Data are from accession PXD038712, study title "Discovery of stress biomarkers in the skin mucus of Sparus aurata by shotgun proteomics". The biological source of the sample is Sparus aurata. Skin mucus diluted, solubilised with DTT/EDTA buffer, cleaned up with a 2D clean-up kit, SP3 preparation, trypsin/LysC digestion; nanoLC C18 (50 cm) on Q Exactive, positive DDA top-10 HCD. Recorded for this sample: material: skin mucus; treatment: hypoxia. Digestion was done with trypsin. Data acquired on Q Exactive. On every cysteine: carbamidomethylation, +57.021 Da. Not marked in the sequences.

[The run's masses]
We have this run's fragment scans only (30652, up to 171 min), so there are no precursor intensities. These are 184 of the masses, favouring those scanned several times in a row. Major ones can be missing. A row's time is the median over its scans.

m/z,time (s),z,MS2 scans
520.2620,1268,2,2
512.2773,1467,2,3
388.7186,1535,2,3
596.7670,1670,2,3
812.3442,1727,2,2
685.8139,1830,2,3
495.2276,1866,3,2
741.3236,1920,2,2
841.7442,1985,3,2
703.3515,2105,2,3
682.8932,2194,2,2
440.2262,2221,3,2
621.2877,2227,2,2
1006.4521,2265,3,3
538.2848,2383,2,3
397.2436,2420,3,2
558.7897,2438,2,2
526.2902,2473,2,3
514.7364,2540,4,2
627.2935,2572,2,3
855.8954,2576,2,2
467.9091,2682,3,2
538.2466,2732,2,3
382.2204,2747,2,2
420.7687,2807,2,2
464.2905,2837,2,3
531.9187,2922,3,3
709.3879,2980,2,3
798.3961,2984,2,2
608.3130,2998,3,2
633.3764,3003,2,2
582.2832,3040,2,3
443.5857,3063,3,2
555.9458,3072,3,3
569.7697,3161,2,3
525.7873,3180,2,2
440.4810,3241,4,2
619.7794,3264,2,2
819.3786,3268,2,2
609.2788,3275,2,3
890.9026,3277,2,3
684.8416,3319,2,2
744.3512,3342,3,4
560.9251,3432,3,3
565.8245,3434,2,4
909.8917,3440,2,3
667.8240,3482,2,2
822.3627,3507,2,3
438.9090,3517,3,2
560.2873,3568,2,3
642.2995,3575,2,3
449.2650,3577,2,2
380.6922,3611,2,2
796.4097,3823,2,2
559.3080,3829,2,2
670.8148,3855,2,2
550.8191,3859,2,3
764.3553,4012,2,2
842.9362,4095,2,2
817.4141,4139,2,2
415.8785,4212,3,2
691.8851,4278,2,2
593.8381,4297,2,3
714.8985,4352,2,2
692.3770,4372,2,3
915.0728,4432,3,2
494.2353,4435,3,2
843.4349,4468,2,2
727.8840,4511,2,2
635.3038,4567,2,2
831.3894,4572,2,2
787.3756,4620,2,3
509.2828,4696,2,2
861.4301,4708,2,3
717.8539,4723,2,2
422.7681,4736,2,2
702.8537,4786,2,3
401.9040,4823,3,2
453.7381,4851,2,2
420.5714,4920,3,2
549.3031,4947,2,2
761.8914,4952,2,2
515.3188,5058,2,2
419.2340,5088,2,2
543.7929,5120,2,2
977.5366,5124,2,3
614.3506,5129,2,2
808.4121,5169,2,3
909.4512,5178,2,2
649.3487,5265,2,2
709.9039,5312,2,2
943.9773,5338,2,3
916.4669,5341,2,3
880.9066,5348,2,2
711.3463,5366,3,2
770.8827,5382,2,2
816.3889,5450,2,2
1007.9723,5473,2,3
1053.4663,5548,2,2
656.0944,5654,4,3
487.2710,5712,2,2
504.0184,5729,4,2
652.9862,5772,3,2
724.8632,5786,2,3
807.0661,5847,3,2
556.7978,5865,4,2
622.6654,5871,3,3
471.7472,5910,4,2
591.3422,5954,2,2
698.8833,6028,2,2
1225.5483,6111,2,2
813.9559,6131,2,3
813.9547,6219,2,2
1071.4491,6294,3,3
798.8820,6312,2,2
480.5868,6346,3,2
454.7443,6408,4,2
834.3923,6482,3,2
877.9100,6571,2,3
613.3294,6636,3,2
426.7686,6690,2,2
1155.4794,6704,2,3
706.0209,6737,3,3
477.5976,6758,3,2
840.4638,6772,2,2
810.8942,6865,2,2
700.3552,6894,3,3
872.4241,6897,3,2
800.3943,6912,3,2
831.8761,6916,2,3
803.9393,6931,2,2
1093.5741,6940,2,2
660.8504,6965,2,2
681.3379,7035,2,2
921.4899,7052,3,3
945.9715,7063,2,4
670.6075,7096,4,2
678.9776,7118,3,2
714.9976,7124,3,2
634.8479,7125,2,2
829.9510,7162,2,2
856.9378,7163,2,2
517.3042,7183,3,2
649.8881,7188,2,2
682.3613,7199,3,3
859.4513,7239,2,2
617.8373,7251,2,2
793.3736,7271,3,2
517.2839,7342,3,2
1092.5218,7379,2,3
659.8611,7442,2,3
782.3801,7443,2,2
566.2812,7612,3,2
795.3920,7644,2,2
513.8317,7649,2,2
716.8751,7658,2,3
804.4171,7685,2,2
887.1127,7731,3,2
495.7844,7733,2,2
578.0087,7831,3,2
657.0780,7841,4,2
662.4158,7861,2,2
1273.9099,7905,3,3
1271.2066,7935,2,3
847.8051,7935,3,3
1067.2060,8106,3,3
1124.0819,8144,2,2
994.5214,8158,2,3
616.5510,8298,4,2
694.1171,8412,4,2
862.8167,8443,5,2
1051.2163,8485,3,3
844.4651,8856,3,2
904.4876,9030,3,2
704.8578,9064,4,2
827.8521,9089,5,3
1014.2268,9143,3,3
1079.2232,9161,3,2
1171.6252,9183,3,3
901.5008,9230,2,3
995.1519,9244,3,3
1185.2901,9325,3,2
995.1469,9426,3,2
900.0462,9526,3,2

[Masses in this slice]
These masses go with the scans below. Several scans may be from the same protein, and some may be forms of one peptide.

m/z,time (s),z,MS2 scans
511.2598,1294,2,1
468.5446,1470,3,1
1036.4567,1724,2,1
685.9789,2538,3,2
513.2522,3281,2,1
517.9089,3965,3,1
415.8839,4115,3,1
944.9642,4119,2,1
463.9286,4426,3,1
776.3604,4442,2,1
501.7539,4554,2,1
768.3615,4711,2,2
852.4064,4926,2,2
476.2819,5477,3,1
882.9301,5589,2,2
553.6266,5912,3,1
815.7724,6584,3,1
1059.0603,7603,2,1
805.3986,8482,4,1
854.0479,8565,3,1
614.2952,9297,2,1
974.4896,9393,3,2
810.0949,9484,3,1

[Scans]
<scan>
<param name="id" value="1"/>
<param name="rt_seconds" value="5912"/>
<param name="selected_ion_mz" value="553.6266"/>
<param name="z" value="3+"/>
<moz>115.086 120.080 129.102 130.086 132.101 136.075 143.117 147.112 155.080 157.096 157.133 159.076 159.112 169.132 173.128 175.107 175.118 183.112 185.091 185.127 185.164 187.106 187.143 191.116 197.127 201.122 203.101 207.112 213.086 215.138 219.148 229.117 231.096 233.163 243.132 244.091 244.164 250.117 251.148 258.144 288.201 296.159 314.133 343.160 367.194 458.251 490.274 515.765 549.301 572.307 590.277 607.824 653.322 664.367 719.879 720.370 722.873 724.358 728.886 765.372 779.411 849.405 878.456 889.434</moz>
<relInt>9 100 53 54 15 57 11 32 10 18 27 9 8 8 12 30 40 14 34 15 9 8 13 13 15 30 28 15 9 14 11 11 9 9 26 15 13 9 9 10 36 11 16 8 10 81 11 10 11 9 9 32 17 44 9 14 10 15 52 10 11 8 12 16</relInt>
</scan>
Ions assigned:
175.107	a2
175.118	y1
185.091	b2-H2O
203.101	b2
288.201	y2
314.133	b3-H2O
458.251	y7^2
515.765	y8^2
572.307	y9^2
607.824	y10^2
664.367	y11^2
719.879	y12-H2O^2
720.370	y12-NH3^2
728.886	y12^2
779.411	y13^2
Interpretation: TTELAIDIRDNELR
Assignment confidence: 99%
Alternative assignments: none

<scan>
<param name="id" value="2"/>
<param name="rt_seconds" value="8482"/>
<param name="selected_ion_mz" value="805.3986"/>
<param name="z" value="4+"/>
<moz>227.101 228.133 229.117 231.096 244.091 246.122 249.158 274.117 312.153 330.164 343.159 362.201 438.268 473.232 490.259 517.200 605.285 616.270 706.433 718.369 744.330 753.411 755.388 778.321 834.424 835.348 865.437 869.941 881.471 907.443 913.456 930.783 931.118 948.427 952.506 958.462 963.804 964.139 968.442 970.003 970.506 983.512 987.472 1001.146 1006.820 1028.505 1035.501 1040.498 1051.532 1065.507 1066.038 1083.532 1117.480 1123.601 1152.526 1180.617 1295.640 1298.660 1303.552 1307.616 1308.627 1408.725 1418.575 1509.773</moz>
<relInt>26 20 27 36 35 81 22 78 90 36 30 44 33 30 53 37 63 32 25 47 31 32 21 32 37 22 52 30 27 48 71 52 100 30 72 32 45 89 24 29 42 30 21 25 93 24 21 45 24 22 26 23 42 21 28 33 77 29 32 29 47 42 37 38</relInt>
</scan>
Ions assigned:
246.122	a2
274.117	b2
312.153	int(TLD-H2O)
330.164	int(TLD)
343.159	int(QDV)
438.268	y3
517.200	b4
616.270	b5
744.330	b6
753.411	y6
755.388	y13^2
834.424	y15^2
869.941	y16^2
881.471	y7
913.456	y17^2
952.506	y8
970.003	y18^2
970.506	y18^2+i
1051.532	y19^2
1117.480	b10
1180.617	y10
1295.640	y11
1408.725	y12
1509.773	y13
Interpretation: SWQDVQTSNAYLSASATLDDIAQSEVYKK
Assignment confidence: 90%
Alternative assignments: none

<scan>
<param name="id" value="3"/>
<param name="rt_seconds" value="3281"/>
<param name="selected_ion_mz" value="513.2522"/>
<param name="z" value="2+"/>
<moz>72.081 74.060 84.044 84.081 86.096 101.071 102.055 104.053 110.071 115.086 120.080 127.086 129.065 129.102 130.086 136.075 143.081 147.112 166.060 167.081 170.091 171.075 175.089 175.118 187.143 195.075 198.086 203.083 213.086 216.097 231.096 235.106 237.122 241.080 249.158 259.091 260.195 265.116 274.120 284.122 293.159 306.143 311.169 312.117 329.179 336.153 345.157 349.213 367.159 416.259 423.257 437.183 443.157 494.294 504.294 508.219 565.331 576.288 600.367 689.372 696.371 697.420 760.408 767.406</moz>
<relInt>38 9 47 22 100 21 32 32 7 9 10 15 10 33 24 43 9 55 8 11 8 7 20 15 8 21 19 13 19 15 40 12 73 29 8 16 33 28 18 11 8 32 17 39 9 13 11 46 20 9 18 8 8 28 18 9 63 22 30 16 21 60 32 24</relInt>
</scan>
Ions assigned:
84.044	imm(E-H2O)
84.081	imm(K-NH3)
86.096	imm(L/I)
102.055	a1
104.053	imm(M)
115.086	int(AA-CO)
129.102	y1-H2O
130.086	y1-NH3
136.075	imm(Y)
143.081	int(AA)
147.112	y1
175.089	int(AM-CO)
203.083	int(AM)
231.096	a2
235.106	int(AY)
241.080	b2-H2O
259.091	b2
260.195	y2
274.120	int(AMA)
306.143	int(AAY)
312.117	b3-H2O
345.157	int(AMAA)
423.257	y3
437.183	int(MAAY)
443.157	b4-H2O
494.294	y4
565.331	y5
696.371	y6
767.406	y7
Interpretation: EEAMAAYIK
Assignment confidence: 99%
Alternative assignments: none

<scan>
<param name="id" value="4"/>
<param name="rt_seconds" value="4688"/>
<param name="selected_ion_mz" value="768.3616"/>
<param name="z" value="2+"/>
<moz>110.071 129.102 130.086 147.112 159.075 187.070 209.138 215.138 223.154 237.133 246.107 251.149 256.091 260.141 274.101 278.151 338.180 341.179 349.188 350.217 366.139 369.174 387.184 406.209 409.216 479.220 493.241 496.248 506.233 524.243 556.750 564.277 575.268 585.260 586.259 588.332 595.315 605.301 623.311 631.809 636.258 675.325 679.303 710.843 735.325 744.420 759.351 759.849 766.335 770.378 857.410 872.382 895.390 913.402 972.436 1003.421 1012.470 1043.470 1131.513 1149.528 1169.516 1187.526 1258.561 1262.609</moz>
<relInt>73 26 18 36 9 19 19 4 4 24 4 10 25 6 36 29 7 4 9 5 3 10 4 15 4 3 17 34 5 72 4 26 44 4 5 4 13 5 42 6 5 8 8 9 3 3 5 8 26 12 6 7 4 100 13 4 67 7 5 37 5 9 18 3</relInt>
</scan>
Ions assigned:
110.071	imm(H)
129.102	y1-H2O
130.086	y1-NH3
147.112	y1
159.075	a2
187.070	b2
209.138	int(HV-CO)
223.154	int(LH-CO)
237.133	int(HV)
246.107	a3
251.149	int(LH)
256.091	b3-H2O
260.141	y2-H2O
274.101	b3
278.151	y2
338.180	int(SLH)
349.188	y3
350.217	int(LHV)
369.174	b4-H2O
387.184	b4
406.209	y4
409.216	int(ASLH)
493.241	y5
496.248	a5
506.233	b5-H2O
524.243	b5
556.750	b11-H2O^2
564.277	y6
575.268	y11^2
585.260	b12-H2O^2
595.315	a6
605.301	b6-H2O
623.311	b6
631.809	y12^2
675.325	y13^2
679.303	y7
710.843	y14^2
759.351	precursor-H2O^2
759.849	precursor-NH3^2
766.335	y8
770.378	b7
857.410	b8
895.390	y9-H2O
913.402	y9
972.436	b9
1012.470	y10
1043.470	b10
1131.513	y11-H2O
1149.528	y11
1169.516	b12-H2O
1187.526	b12
1258.561	b13
1262.609	y12
Interpretation: DASLHVFSDASGAMK
Assignment confidence: 99%
Alternative assignments: none

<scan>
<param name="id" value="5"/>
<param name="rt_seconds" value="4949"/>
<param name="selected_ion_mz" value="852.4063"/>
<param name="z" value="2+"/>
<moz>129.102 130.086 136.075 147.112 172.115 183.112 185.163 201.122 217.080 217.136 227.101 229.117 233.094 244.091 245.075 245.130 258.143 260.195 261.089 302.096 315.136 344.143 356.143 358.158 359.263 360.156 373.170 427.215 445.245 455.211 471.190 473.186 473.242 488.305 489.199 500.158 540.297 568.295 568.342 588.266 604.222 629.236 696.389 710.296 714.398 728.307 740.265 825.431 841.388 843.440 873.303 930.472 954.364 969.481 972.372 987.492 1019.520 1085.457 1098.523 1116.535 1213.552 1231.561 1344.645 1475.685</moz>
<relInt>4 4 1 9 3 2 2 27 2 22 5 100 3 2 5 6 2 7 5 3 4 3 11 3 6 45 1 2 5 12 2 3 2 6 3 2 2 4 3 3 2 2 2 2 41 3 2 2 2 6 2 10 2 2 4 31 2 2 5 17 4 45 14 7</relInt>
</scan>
Ions assigned:
129.102	y1-H2O
130.086	y1-NH3
147.112	y1
201.122	a2
217.080	int(SE)
217.136	int(MI-CO)
227.101	int(EP)
229.117	b2
233.094	int(EM-CO)
245.075	int(DE)
245.130	int(MI)
260.195	y2
261.089	int(EM)
302.096	int(DEG)
356.143	int(EPE)
358.158	int(IDE)
359.263	y3
360.156	b3
445.245	a4
455.211	int(PEEV)
473.242	b4
488.305	y4
489.199	int(EMID)
568.295	int(PEEVI)
588.266	b5
696.389	y6-H2O
714.398	y6
825.431	y7-H2O
843.440	y7
930.472	y8
969.481	y9-H2O
987.492	y9
1098.523	y10-H2O
1116.535	y10
1213.552	y11-H2O
1231.561	y11
1344.645	y12
1475.685	y13
Interpretation: VEMIDEGSEPEEVIK
Assignment confidence: 99%
Alternative assignments: none

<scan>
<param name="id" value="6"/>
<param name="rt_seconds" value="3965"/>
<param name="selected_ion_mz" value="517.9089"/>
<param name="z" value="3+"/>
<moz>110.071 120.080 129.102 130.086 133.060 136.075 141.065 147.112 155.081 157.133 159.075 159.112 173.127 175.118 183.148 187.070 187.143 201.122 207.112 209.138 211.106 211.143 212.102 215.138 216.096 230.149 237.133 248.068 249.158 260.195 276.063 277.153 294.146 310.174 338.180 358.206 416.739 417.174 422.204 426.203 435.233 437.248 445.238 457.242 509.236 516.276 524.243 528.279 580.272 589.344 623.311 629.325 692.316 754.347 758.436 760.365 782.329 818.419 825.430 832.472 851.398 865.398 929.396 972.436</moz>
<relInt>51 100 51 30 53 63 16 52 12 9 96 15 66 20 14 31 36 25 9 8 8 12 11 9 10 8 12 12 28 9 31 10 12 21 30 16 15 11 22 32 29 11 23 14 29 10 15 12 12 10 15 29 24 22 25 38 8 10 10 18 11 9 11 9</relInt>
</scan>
Relative to scan 4, the neutral mass is about 16.00 Da heavier. Shared peaks include that scan's b2, b5, b6, b9 and y1. Moved by the same mass: scan 4's y2 to 294.146, y4 to 422.204, y5 to 509.236, y6 to 580.272, y8 to 782.329.
Ions assigned:
110.071	imm(H)
120.080	imm(F)
129.102	y1-H2O
130.086	y1-NH3
147.112	y1
159.075	a2
187.070	b2
216.096	int(ASG)
230.149	y2-CH4SO
294.146	y2
338.180	int(SLH)
358.206	y4-CH4SO
422.204	y4
437.248	int(SLHV)
445.238	y5-CH4SO
509.236	y5
516.276	y6-CH4SO
524.243	b5
580.272	y6
623.311	b6
782.329	y8
865.398	y9-CH4SO
929.396	y9
972.436	b9
Interpretation: DASLHVFSDASGAM(+15.99)K
Assignment confidence: 99%
Alternative assignments: none

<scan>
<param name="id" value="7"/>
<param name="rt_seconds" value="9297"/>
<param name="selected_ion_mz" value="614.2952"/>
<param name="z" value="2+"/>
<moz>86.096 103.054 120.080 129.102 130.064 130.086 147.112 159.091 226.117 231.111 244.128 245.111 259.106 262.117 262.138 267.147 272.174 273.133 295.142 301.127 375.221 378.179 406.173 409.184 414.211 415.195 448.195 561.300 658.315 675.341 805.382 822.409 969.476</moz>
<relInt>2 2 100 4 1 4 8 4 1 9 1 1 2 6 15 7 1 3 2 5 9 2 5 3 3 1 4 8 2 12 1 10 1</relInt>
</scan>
Ions assigned:
86.096	imm(L/I)
120.080	imm(F)
129.102	y1-H2O
130.086	y1-NH3
147.112	y1
159.091	imm(W)
231.111	a2
244.128	y2-H2O
245.111	y2-NH3
259.106	b2
262.117	int(FN)
262.138	y2
267.147	int(FF-CO)
273.133	int(NW-CO)
295.142	int(FF)
301.127	int(NW)
375.221	y3
378.179	a3
406.173	b3
409.184	int(FFN)
414.211	int(NWL)
415.195	int(WLD)
448.195	int(FNW)
561.300	y4
658.315	y5-NH3
675.341	y5
805.382	y6-NH3
822.409	y6
969.476	y7
Interpretation: (-17.03)-QFFFNWLDK
Assignment confidence: 99%
Alternative assignments: none

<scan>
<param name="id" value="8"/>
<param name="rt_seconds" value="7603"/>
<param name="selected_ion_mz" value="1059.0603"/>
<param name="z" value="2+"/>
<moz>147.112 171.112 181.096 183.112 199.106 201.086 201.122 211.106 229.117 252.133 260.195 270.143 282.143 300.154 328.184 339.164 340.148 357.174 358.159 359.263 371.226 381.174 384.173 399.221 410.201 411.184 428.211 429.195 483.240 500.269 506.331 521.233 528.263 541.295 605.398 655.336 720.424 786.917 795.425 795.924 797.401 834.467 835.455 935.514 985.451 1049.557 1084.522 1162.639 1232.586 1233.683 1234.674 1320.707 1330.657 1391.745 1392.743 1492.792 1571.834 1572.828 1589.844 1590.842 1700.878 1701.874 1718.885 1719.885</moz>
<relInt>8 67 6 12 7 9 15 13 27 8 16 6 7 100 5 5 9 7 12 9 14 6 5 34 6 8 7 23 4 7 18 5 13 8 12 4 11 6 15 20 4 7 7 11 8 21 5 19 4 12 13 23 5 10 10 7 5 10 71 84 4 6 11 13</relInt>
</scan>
Ions assigned:
147.112	y1
171.112	b2
181.096	int(PT-H2O)
199.106	int(PT)
201.122	int(VE-CO)
211.106	int(VE-H2O)
229.117	int(VE)
252.133	int(PTA-H2O)
260.195	y2
270.143	int(PTA)
282.143	b3-H2O
300.154	b3
328.184	int(VEV)
340.148	int(EVE-H2O)
357.174	int(PTAS)
358.159	int(EVE)
359.263	y3
371.226	a4
399.221	b4
428.211	int(PTASA)
500.269	a5
506.331	y4
528.263	b5
541.295	int(PTASAL)
605.398	y5
720.424	y6
786.917	y15-NH3^2
795.425	y15^2
795.924	y15^2+i
797.401	b8
834.467	y7
935.514	y8
1049.557	y9
1162.639	y10
1233.683	y11
1320.707	y12
1391.745	y13
1392.743	y13+i
1492.792	y14
1571.834	y15-H2O
1572.828	y15-NH3
1589.844	y15
1590.842	y15+i
1700.878	y16-H2O
1701.874	y16-H2O+i
1718.885	y16
1719.885	y16+i
Interpretation: AVEVEPTASALNTNDVFVLK
Assignment confidence: 99%
Alternative assignments: none

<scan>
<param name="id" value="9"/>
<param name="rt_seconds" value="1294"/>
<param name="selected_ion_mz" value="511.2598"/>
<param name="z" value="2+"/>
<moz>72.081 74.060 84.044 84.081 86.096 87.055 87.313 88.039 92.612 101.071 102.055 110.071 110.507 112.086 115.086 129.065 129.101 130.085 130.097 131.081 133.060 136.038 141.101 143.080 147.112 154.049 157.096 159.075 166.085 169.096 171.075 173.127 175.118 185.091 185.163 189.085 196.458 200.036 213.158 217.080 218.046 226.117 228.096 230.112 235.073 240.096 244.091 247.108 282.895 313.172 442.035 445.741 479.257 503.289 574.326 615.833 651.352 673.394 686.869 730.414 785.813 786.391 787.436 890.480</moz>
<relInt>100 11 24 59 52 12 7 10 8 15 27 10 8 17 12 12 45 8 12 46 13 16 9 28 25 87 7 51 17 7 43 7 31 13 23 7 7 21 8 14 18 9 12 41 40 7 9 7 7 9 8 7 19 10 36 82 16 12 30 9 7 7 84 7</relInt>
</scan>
Ions assigned:
72.081	imm(V)
74.060	imm(T)
84.044	imm(Q-NH3)
101.071	imm(Q)
112.086	imm(R-NH3)
171.075	b2-CH4SO
175.118	y1
228.096	b3-CH4SO
235.073	b2
479.257	precursor-CH4SO^2
503.289	y4
574.326	y5
673.394	y6
730.414	y7
787.436	y8
Interpretation: SM(+15.99)GGVATQVR
Assignment confidence: 99%
Alternative assignments: none

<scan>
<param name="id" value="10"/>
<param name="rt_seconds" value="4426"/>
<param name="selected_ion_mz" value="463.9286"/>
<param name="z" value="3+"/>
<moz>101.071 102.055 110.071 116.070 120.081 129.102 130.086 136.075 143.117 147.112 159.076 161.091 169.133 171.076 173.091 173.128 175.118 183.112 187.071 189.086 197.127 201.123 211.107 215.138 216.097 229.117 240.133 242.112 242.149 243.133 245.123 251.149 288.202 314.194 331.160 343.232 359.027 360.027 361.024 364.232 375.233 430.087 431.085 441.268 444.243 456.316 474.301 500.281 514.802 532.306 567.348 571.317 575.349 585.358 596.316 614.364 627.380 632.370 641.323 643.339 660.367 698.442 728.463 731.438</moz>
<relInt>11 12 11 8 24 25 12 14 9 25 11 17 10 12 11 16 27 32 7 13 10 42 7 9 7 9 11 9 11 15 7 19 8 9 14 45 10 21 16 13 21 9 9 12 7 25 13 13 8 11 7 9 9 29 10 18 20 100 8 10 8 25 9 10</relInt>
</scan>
Ions assigned:
161.091	a2
171.076	b2-H2O
175.118	y1
189.086	b2
242.112	b3-H2O
245.123	y2-NH3
331.160	b4
375.233	y3
444.243	b5
474.301	y4
575.349	y5
614.364	y6-H2O
632.370	y6
641.323	b7-H2O
731.438	y7
Interpretation: TSAALNTVGTVISR
Assignment confidence: 99%
Alternative assignments: none

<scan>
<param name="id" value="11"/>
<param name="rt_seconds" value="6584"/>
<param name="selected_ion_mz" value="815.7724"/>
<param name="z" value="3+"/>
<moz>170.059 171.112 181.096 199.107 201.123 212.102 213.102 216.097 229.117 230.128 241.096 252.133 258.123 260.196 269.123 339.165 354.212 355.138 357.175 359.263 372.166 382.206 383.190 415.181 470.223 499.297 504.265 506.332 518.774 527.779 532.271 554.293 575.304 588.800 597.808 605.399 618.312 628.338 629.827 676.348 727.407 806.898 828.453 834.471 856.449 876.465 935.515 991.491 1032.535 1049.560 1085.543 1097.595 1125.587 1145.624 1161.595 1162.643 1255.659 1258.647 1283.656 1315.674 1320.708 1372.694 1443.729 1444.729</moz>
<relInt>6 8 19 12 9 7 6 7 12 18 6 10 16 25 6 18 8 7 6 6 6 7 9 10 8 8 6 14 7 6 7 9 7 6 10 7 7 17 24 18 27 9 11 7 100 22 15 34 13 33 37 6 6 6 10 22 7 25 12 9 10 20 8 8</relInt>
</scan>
Relative to scan 8, this peptide measures about 328.19 Da heavier. Shared peaks include scan 8's y3, y4, y5, y7, y8, y9, y10 and y12. Moved by the same mass: scan 8's b2 to 499.297 (b5 here), b3 to 628.338 (b6 here), b4 to 727.407 (b7 here), b5 to 856.449 (b8 here), b8 to 1125.587 (b11 here).
Ions assigned:
171.112	int(AV)
181.096	int(PT-H2O)
199.107	int(PT)
201.123	int(VE-CO)
216.097	int(NT)
229.117	int(VE)
260.196	y2
357.175	int(PTAS)
359.263	y3
499.297	b5
506.332	y4
518.774	b10-H2O^2
527.779	b10^2
554.293	b11-H2O^2
597.808	b12-H2O^2
605.399	y5
628.338	b6
727.407	b7
828.453	a8
834.471	y7
856.449	b8
935.515	y8
1032.535	y9-NH3
1049.560	y9
1097.595	a11
1125.587	b11
1145.624	y10-NH3
1162.643	y10
1255.659	a13
1283.656	b13
1320.708	y12
Interpretation: ATRAVEVEPTASALNTNDVFVLK
Assignment confidence: 99%
Alternative assignments: none
Likely also present: WAGGPGLDSITADEIK, charge 2, m/z 815.41; its peaks: b2 258.123, b4 372.166, y4 504.265, y5 575.304, y6 676.348, y8 876.465, y9 991.491, y11 1161.595, y12 1258.647, y13 1315.674, y14 1372.694, y15 1443.729

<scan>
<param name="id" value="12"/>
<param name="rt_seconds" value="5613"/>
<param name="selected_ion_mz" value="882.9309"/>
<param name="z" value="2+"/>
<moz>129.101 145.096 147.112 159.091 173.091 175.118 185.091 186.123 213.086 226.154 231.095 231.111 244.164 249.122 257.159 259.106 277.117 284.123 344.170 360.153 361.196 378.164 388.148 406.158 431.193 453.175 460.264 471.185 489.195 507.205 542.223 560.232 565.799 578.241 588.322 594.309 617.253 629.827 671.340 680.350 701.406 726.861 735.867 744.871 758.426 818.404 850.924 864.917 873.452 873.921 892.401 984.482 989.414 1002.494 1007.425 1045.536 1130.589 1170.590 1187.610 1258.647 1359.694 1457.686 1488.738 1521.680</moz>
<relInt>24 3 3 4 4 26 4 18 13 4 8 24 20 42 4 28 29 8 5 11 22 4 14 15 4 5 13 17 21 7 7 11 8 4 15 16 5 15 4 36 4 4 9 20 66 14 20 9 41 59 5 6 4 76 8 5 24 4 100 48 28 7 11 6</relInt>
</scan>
Ions assigned:
145.096	int(TA-CO)
159.091	imm(W)
173.091	int(TA)
175.118	y1
186.123	int(GK)
213.086	int(ET-H2O)
231.095	int(ET)
249.122	a2
257.159	int(AGK)
259.106	b2-H2O
277.117	b2
344.170	y2-NH3
361.196	y2
378.164	a3
388.148	b3-H2O
406.158	b3
460.264	y3
489.195	b4-H2O
507.205	b4
560.232	b5-H2O
565.799	y9^2
578.241	b5
588.322	y4
594.309	y10^2
617.253	b6-H2O
629.827	y11^2
671.340	y12-H2O^2
680.350	y12^2
701.406	y5
735.867	y13-H2O^2
744.871	y13^2
758.426	y6
818.404	y14^2
873.452	y7
873.921	precursor-H2O^2
892.401	b8
984.482	y8-H2O
989.414	b9-H2O
1002.494	y8
1007.425	b9
1130.589	y9
1170.590	y10-NH3
1187.610	y10
1258.647	y11
1359.694	y12
1488.738	y13
Interpretation: EFETAGKEDGLQVWR
Assignment confidence: 99%
Alternative assignments: none

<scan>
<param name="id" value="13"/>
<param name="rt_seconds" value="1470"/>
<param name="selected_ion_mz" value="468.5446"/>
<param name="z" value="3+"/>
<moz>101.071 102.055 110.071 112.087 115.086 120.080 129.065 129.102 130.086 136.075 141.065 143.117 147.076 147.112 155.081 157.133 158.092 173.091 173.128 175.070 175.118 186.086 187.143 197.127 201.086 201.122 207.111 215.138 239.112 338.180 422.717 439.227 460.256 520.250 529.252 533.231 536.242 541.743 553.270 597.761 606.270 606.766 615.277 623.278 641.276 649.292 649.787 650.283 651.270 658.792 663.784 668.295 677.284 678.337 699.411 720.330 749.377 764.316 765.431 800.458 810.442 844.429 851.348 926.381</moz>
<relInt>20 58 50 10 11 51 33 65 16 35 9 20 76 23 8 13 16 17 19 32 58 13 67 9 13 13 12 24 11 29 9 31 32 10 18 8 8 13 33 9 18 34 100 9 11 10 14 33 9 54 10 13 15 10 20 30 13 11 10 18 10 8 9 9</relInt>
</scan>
Ions assigned:
102.055	imm(E)
112.087	imm(R-NH3)
120.080	imm(F)
136.075	imm(Y)
147.076	a2
158.092	y1-NH3
175.070	b2
175.118	y1
338.180	y2
439.227	y3
520.250	int(SFRE)
533.231	y8-NH3^2
536.242	y4-NH3
541.743	y8^2
553.270	y4
606.270	y9-H2O^2
606.766	y9-NH3^2
615.277	y9^2
649.787	y10-H2O^2
650.283	y5-H2O
651.270	y5-NH3
658.792	y10^2
668.295	y5
851.348	b7
926.381	y7
Interpretation: SSFREEDNTYR
Assignment confidence: 99%
Alternative assignments: none

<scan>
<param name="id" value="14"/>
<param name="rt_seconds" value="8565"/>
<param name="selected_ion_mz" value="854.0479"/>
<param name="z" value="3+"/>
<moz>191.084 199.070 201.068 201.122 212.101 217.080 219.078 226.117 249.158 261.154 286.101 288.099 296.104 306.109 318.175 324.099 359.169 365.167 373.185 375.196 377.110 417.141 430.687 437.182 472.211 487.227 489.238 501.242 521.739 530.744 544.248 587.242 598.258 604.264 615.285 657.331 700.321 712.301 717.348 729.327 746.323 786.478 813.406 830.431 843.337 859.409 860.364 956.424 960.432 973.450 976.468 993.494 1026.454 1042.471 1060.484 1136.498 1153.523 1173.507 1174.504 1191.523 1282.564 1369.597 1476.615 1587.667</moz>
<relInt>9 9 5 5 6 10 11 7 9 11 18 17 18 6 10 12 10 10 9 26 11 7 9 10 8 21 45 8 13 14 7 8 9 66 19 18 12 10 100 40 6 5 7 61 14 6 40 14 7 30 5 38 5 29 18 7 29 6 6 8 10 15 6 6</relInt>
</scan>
Ions assigned:
191.084	int(SM-CO)
199.070	int(SE-H2O)
201.068	int(SM-H2O)
201.122	int(LS)
212.101	b2
217.080	int(SE)
219.078	int(SM)
261.154	y2
288.099	int(SMS-H2O)
296.104	int(CY-CO)
306.109	int(SMS)
318.175	y3
324.099	int(CY)
359.169	b3
373.185	int(PFQ)
375.196	y4
377.110	int(SEC)
437.182	int(CYI)
472.211	y5-NH3
487.227	b4
489.238	y5
501.242	int(PFQQ)
587.242	y6-NH3
598.258	b5-NH3
604.264	y6
615.285	b5
700.321	y7-NH3
712.301	b6-NH3
717.348	y7
729.327	b6
746.323	int(PFQQNM)
813.406	y8-NH3
830.431	y8
843.337	b7-NH3
860.364	b7
956.424	b8-NH3
973.450	b8
976.468	y9-NH3
993.494	y9
1042.471	b9-H2O
1060.484	b9
1136.498	y10-NH3
1153.523	y10
1173.507	b10-H2O
1174.504	b10-NH3
1191.523	b10
1282.564	y11
1369.597	y12
1587.667	y14
Interpretation: NPFQQNMLSMSECYILDNGGNK
Assignment confidence: 98%
Alternative assignments: none

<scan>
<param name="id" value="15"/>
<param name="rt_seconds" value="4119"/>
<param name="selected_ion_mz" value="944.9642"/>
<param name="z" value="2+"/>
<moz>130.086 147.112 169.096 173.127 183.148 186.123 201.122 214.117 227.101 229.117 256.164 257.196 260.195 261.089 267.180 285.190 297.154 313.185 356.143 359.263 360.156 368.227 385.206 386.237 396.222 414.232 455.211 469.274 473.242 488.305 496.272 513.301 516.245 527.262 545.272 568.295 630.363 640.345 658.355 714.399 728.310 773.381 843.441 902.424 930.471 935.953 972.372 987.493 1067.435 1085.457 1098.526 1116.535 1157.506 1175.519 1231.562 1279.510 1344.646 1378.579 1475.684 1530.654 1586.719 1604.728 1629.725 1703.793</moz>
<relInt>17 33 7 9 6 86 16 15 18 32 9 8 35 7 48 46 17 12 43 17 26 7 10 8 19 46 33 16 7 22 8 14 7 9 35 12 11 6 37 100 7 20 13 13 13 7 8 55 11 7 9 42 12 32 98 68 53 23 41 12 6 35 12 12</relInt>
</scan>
Compared with scan 5, the neutral mass is about 185.12 Da heavier. The peaks in common include scan 5's y6, y7, y8, y9, y10, y11, y12 and y13. Moved by the same mass: scan 5's b2 to 414.232 (b4 here), b3 to 545.272 (b5 here), b4 to 658.355 (b6 here), b5 to 773.381 (b7 here).
Ions assigned:
130.086	y1-NH3
147.112	y1
169.096	b2-NH3
186.123	b2
201.122	int(VE-CO)
227.101	int(EP)
229.117	int(VE)
257.196	a3
260.195	y2
261.089	int(EM)
267.180	b3-H2O
285.190	b3
356.143	int(EPE)
359.263	y3
360.156	int(VEM)
386.237	a4
396.222	b4-H2O
414.232	b4
455.211	int(PEEV)
473.242	int(VEMI)
488.305	y4
527.262	b5-H2O
545.272	b5
568.295	int(PEEVI)
630.363	a6
640.345	b6-H2O
658.355	b6
714.399	y6
773.381	b7
843.441	y7
902.424	b8
930.471	y8
935.953	precursor-H2O^2
987.493	y9
1098.526	y10-H2O
1116.535	y10
1157.506	b11-H2O
1175.519	b11
1231.562	y11
1344.646	y12
1475.684	y13
1530.654	b14
1586.719	y14-H2O
1604.728	y14
1629.725	b15
1703.793	y15
Interpretation: GKVEMIDEGSEPEEVIK
Assignment confidence: 99%
Alternative assignments: none

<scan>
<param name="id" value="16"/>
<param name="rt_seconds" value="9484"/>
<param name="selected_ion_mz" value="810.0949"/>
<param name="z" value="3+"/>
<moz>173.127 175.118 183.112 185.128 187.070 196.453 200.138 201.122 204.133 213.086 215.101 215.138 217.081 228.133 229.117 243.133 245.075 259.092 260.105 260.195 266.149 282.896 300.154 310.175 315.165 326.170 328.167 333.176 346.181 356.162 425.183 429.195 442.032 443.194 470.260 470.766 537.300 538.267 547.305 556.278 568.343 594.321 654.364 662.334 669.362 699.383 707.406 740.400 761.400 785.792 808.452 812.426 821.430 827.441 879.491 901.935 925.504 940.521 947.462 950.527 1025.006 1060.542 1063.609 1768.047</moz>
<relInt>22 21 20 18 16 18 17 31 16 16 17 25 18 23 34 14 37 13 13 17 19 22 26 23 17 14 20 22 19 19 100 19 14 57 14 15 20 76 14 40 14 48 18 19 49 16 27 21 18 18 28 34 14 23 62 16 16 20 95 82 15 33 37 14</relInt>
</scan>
Ions assigned:
200.138	a2
204.133	y2
228.133	b2
300.154	int(LGE)
315.165	y3-H2O
333.176	y3
429.195	int(LDEA)
470.260	int(QLLD)
547.305	y5
568.343	b5
662.334	y6
699.383	b6
761.400	y7
827.441	b7
940.521	b8
947.462	y9
1060.542	y10
Interpretation: QVNILMQLLDEALGEVDTIEGK
Assignment confidence: 98%
Alternative assignments: none

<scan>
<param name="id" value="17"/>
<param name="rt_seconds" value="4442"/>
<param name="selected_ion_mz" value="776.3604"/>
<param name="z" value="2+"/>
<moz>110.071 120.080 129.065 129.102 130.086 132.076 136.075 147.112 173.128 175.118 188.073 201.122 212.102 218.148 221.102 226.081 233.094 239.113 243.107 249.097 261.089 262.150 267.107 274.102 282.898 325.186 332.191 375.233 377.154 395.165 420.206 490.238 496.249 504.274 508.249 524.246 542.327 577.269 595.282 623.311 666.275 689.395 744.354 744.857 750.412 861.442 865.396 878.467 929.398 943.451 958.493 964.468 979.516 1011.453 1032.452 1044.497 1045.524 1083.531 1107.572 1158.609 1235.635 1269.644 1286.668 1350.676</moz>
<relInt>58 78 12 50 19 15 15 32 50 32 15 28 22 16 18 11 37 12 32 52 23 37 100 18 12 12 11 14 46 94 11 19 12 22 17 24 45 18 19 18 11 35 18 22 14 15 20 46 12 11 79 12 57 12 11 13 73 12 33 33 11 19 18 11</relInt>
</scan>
The same neutral mass as scan 6, at another charge, but 8 min later. Shared peaks include that scan's b5, b6, y1 and y9.
Ions assigned:
110.071	imm(H)
120.080	imm(F)
129.102	y1-H2O
130.086	y1-NH3
147.112	y1
274.102	b3
420.206	b8-H2O^2
496.249	a5
524.246	b5
623.311	b6
744.354	precursor-CH4SO^2
744.857	precursor-CH4SO^2+i
865.396	y9-CH4SO
929.398	y9
964.468	y10-CH4SO
Interpretation: DASLHVFSDASGAM(+15.99)K
Assignment confidence: 90%
Alternative assignments: none
Likely also present: EHQISPGDFPNLAK, charge 2, m/z 776.89; its peaks: y2 218.148, b2 267.107, b3 395.165, b4 508.249, y5 542.327, b5 595.282, y6 689.395, y8 861.442, y9 958.493, b9 1011.453, y10 1045.524, y11 1158.609, y12 1286.668

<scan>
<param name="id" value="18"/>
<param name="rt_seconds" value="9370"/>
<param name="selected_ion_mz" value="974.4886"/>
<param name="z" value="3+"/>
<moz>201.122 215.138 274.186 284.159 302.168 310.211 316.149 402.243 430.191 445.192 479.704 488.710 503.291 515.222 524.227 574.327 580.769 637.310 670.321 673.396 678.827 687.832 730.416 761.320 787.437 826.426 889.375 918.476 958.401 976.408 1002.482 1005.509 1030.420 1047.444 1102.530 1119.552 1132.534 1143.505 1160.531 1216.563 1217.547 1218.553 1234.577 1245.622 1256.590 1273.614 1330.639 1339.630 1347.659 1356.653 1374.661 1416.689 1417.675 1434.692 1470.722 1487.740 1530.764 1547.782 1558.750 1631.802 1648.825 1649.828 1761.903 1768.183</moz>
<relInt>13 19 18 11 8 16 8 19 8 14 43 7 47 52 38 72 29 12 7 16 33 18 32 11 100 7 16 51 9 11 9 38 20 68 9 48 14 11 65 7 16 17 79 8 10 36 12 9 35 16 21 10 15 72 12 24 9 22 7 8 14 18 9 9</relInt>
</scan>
Against scan 9, the neutral mass is about 1899.94 Da heavier. Recurring here: scan 9's y4, y5, y6, y7 and y8.
Ions assigned:
201.122	int(IS)
215.138	int(LT)
274.186	y2
284.159	int(TIS-H2O)
302.168	int(TIS)
316.149	int(SLD)
402.243	y3
430.191	int(SLDN)
445.192	b8^2
479.704	b9-H2O^2
488.710	b9^2
503.291	y4
515.222	b10-H2O^2
524.227	b10^2
574.327	y5
580.769	b11^2
637.310	b12^2
673.396	y6
678.827	b13-H2O^2
687.832	b13^2
730.416	y7
761.320	b6
787.437	y8
889.375	b8
918.476	y9
958.401	b9-H2O
976.408	b9
1002.482	b19^2
1005.509	y10
1030.420	b10-NH3
1047.444	b10
1102.530	y11-NH3
1119.552	y11
1132.534	a11
1143.505	b11-NH3
1160.531	b11
1216.563	y12-H2O
1217.547	y12-NH3
1218.553	y12-NH3+i
1234.577	y12
1245.622	a12
1256.590	b12-NH3
1273.614	b12
1330.639	y13-NH3
1347.659	y13
1356.653	b13-H2O
1374.661	b13
1416.689	y14-H2O
1417.675	y14-NH3
1434.692	y14
1470.722	b14-NH3
1487.740	b14
1547.782	y15
1631.802	y16-NH3
1648.825	y16
1649.828	y16+i
1761.903	y17
Interpretation: CSRDELGASAILTISLDNSMGGVATQVR
Assignment confidence: 99%
Alternative assignments: none

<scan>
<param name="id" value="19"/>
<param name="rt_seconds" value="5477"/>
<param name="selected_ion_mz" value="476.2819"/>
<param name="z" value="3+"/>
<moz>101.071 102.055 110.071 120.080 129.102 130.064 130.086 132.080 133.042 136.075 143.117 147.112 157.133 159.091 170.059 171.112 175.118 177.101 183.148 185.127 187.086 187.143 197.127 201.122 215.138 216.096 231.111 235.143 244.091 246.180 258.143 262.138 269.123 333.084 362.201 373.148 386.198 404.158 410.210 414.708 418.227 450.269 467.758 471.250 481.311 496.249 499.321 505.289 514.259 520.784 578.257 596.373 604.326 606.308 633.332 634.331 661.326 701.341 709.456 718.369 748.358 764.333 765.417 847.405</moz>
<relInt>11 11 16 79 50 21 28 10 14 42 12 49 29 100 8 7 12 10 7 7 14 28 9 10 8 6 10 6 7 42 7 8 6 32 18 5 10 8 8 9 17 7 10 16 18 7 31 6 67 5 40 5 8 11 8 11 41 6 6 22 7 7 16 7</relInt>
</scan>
Ions assigned:
101.071	imm(Q)
102.055	imm(E)
129.102	y1-H2O
130.086	y1-NH3
147.112	y1
258.143	y2-NH3
362.201	y3
481.311	b5-H2O
499.321	b5
596.373	b6
604.326	y5
701.341	y6-NH3
709.456	b7
718.369	y6
Interpretation: KLGLSPLNELSQK
Assignment confidence: 99%
Alternative assignments: none
Likely also present: ERLDFWCGDVK, charge 3, m/z 475.56; its peaks: y2 246.180, y4 418.227, b4 514.259, y5 578.257, b5 661.326, y6 764.333, b6 847.405

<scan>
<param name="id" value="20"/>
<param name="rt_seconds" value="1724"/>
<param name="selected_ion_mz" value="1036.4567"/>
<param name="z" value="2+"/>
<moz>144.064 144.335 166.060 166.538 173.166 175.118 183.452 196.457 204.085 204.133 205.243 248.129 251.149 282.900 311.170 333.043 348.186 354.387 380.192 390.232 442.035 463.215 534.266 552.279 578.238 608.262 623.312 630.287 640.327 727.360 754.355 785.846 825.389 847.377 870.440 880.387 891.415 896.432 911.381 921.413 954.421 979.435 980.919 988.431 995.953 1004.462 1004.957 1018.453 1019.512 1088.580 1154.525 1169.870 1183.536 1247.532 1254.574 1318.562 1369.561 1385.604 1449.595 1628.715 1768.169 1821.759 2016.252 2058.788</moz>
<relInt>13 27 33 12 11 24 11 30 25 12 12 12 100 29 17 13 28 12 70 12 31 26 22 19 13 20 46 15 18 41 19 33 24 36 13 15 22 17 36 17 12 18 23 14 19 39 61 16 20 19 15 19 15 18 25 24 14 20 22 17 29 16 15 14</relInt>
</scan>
Ions assigned:
204.133	y2
251.149	b2
348.186	y4
380.192	b3
463.215	y5
534.266	b5-H2O
552.279	b5
578.238	y6
623.312	b6
754.355	b7
825.389	b8
847.377	y9-CH4SO
896.432	b9
911.381	y9
954.421	b19-H2O^2
1004.462	precursor-CH4SO^2
1004.957	precursor-CH4SO^2+i
1183.536	y12-CH4SO
1247.532	y12
1254.574	y13-CH4SO
1318.562	y13
1385.604	y14-CH4SO
1449.595	y14
1821.759	y18
Interpretation: LHETAAMAAQHSM(+15.99)VDDGSGK
Assignment confidence: 90%
Alternative assignments: none

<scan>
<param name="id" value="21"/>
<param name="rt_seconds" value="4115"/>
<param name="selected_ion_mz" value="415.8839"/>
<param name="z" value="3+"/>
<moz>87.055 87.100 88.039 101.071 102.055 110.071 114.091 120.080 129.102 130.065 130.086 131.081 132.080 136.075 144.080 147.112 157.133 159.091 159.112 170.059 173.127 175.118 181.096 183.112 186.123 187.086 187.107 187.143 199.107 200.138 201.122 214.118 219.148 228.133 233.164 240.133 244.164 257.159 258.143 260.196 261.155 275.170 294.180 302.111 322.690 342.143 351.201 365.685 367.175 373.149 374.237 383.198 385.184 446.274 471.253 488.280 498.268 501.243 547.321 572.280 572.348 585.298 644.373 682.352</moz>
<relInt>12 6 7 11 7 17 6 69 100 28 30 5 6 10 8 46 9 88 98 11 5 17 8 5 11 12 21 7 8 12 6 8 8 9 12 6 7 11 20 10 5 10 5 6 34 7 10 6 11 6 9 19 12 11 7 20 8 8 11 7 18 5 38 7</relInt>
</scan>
Ions assigned:
87.055	imm(N)
88.039	imm(D)
101.071	imm(Q)
129.102	y1-H2O
130.086	y1-NH3
147.112	y1
159.091	imm(W)
183.112	b2-NH3
200.138	b2
257.159	y2-H2O
258.143	y2-NH3
275.170	y2
373.149	int(WDA)
374.237	y3
471.253	y4-NH3
488.280	y4
501.243	b4
572.280	b5
Interpretation: AKWDAWNVQK
Assignment confidence: 99%
Alternative assignments: none

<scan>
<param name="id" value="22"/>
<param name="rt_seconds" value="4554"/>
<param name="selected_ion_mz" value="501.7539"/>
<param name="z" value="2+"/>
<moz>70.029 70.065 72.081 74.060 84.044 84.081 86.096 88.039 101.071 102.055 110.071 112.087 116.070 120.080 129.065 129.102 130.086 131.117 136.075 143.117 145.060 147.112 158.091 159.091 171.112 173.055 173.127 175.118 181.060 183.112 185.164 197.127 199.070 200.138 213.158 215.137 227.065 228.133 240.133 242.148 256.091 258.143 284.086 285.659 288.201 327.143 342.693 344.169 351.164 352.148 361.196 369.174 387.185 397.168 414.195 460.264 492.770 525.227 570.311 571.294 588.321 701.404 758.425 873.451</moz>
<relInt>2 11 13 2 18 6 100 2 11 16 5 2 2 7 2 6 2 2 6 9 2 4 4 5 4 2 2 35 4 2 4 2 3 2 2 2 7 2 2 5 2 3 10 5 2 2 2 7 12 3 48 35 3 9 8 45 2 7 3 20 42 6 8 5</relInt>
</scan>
Relative to scan 12, this peptide measures about 762.35 Da lighter. The peaks in common include scan 12's y1, y2, y3, y4, y5, y6 and y7.
Ions assigned:
72.081	imm(V)
84.044	imm(E-H2O)
86.096	imm(L/I)
88.039	imm(D)
101.071	imm(Q)
102.055	a1
112.087	imm(R-NH3)
143.117	int(GL-CO)
145.060	int(DG-CO)
158.091	y1-NH3
159.091	imm(W)
171.112	int(GL)
173.055	int(DG)
175.118	y1
200.138	int(QV-CO)
227.065	b2-H2O
228.133	int(QV)
242.148	int(LQ)
284.086	b3-H2O
342.693	y5-NH3^2
344.169	y2-NH3
361.196	y2
397.168	b4-H2O
414.195	int(DGLQ)
460.264	y3
525.227	b5-H2O
570.311	y4-H2O
571.294	y4-NH3
588.321	y4
701.404	y5
758.425	y6
873.451	y7
Interpretation: EDGLQVWR
Assignment confidence: 99%
Alternative assignments: none

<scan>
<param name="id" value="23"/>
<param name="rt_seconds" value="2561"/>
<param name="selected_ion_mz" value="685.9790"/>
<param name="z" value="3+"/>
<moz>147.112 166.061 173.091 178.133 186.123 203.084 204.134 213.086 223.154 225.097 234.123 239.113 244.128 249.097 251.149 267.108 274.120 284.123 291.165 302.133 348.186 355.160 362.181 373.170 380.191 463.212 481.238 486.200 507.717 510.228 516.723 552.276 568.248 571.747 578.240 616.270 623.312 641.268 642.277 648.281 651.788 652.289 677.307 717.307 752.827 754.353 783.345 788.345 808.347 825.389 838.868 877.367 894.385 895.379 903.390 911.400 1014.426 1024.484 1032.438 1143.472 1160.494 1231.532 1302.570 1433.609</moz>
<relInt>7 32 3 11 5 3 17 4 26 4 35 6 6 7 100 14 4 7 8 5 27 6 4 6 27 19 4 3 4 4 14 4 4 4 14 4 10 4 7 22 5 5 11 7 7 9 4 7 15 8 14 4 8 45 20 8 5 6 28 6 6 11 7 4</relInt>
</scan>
Relative to scan 20, the neutral mass is about 15.98 Da lighter. Recurring here: that scan's b5, b6, b7, b8, y2, y4, y5 and y6. Moved by the same mass: scan 20's y9 to 895.379, y12 to 1231.532, y13 to 1302.570, y14 to 1433.609.
Ions assigned:
147.112	y1
173.091	int(TA)
186.123	y2-H2O
203.084	int(AM)
204.134	y2
223.154	a2
225.097	int(HS)
239.113	int(HE-CO)
244.128	int(TAA)
249.097	int(HE-H2O)
251.149	b2
267.108	int(HE)
274.120	int(AAM)
284.123	int(ETA-H2O)
291.165	y3
302.133	int(ETA)
348.186	y4
362.181	b3-H2O
373.170	int(ETAA)
380.191	b3
463.212	y5
481.238	b4
507.717	y10-H2O^2
516.723	y10^2
552.276	b5
571.747	y11-H2O^2
578.240	y6
616.270	y12^2
623.312	b6
648.281	y19^3
651.788	y13^2
652.289	y13^2+i
677.307	y7
717.307	y14^2
752.827	y15^2
754.353	b7
788.345	y16^2
808.347	y8
825.389	b8
838.868	y17^2
877.367	y9-H2O
894.385	y18-H2O^2
895.379	y9
903.390	y18^2
1014.426	y10-H2O
1024.484	b10
1032.438	y10
1143.472	y11-NH3
1160.494	y11
1231.532	y12
1302.570	y13
1433.609	y14
Interpretation: LHETAAMAAQHSMVDDGSGK
Assignment confidence: 99%
Alternative assignments: none

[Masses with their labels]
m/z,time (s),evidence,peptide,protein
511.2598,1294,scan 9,SM(+15.99)GGVATQVR,scinla
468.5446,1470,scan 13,SSFREEDNTYR,AP1G1
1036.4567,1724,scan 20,LHETAAMAAQHSM(+15.99)VDDGSGK,scinla
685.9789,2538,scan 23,LHETAAMAAQHSMVDDGSGK,scinla
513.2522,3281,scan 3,EEAMAAYIK,"Diazepam binding inhibitor, acyl-CoA binding protein (A0A671YYQ8)"
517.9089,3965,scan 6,DASLHVFSDASGAM(+15.99)K,scinla
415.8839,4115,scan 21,AKWDAWNVQK,"Diazepam binding inhibitor, acyl-CoA binding protein (A0A671YYQ8)"
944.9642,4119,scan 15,GKVEMIDEGSEPEEVIK,scinla
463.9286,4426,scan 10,TSAALNTVGTVISR,TPD52L2
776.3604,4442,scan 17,DASLHVFSDASGAM(+15.99)K,scinla
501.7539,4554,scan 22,EDGLQVWR,scinla
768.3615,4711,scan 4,DASLHVFSDASGAMK,scinla
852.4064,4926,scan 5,VEMIDEGSEPEEVIK,scinla
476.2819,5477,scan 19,KLGLSPLNELSQK,TPD52L2
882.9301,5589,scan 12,EFETAGKEDGLQVWR,scinla
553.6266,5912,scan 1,TTELAIDIRDNELR,scinla
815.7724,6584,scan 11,ATRAVEVEPTASALNTNDVFVLK,scinla
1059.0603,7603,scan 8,AVEVEPTASALNTNDVFVLK,scinla
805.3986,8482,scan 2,SWQDVQTSNAYLSASATLDDIAQSEVYKK,TPD52L2
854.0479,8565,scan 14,NPFQQNMLSMSECYILDNGGNK,scinla
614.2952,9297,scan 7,(-17.03)-QFFFNWLDK,scinla
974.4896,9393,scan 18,CSRDELGASAILTISLDNSMGGVATQVR,scinla
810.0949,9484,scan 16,QVNILMQLLDEALGEVDTIEGK,EXOC1

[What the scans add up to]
- Scans 1, 4, 5, 6, 7, 8, 9, 11, 12, 14, 15, 17, 18, 20, 22 and 23: 13 peptides of Scinderin like a (scinla, A0A671V110). These scans cover residues 6-20, 183-196, 199-215, 239-253, 261-282, 333-341, 369-388, 440-467 and 517-539 of its 721 residues.
- Scans 2, 10 and 19: 3 peptides of Tpd52 like 2b (TPD52L2, A0A671Z1E7). These scans cover residues 84-96, 100-128 and 140-153 of its 227 residues.
- Scans 3 and 21: 2 peptides of Diazepam binding inhibitor, acyl-CoA binding protein (LOC115576979, A0A671YYQ8). These scans cover residues 53-62 and 67-75 of its 88 residues.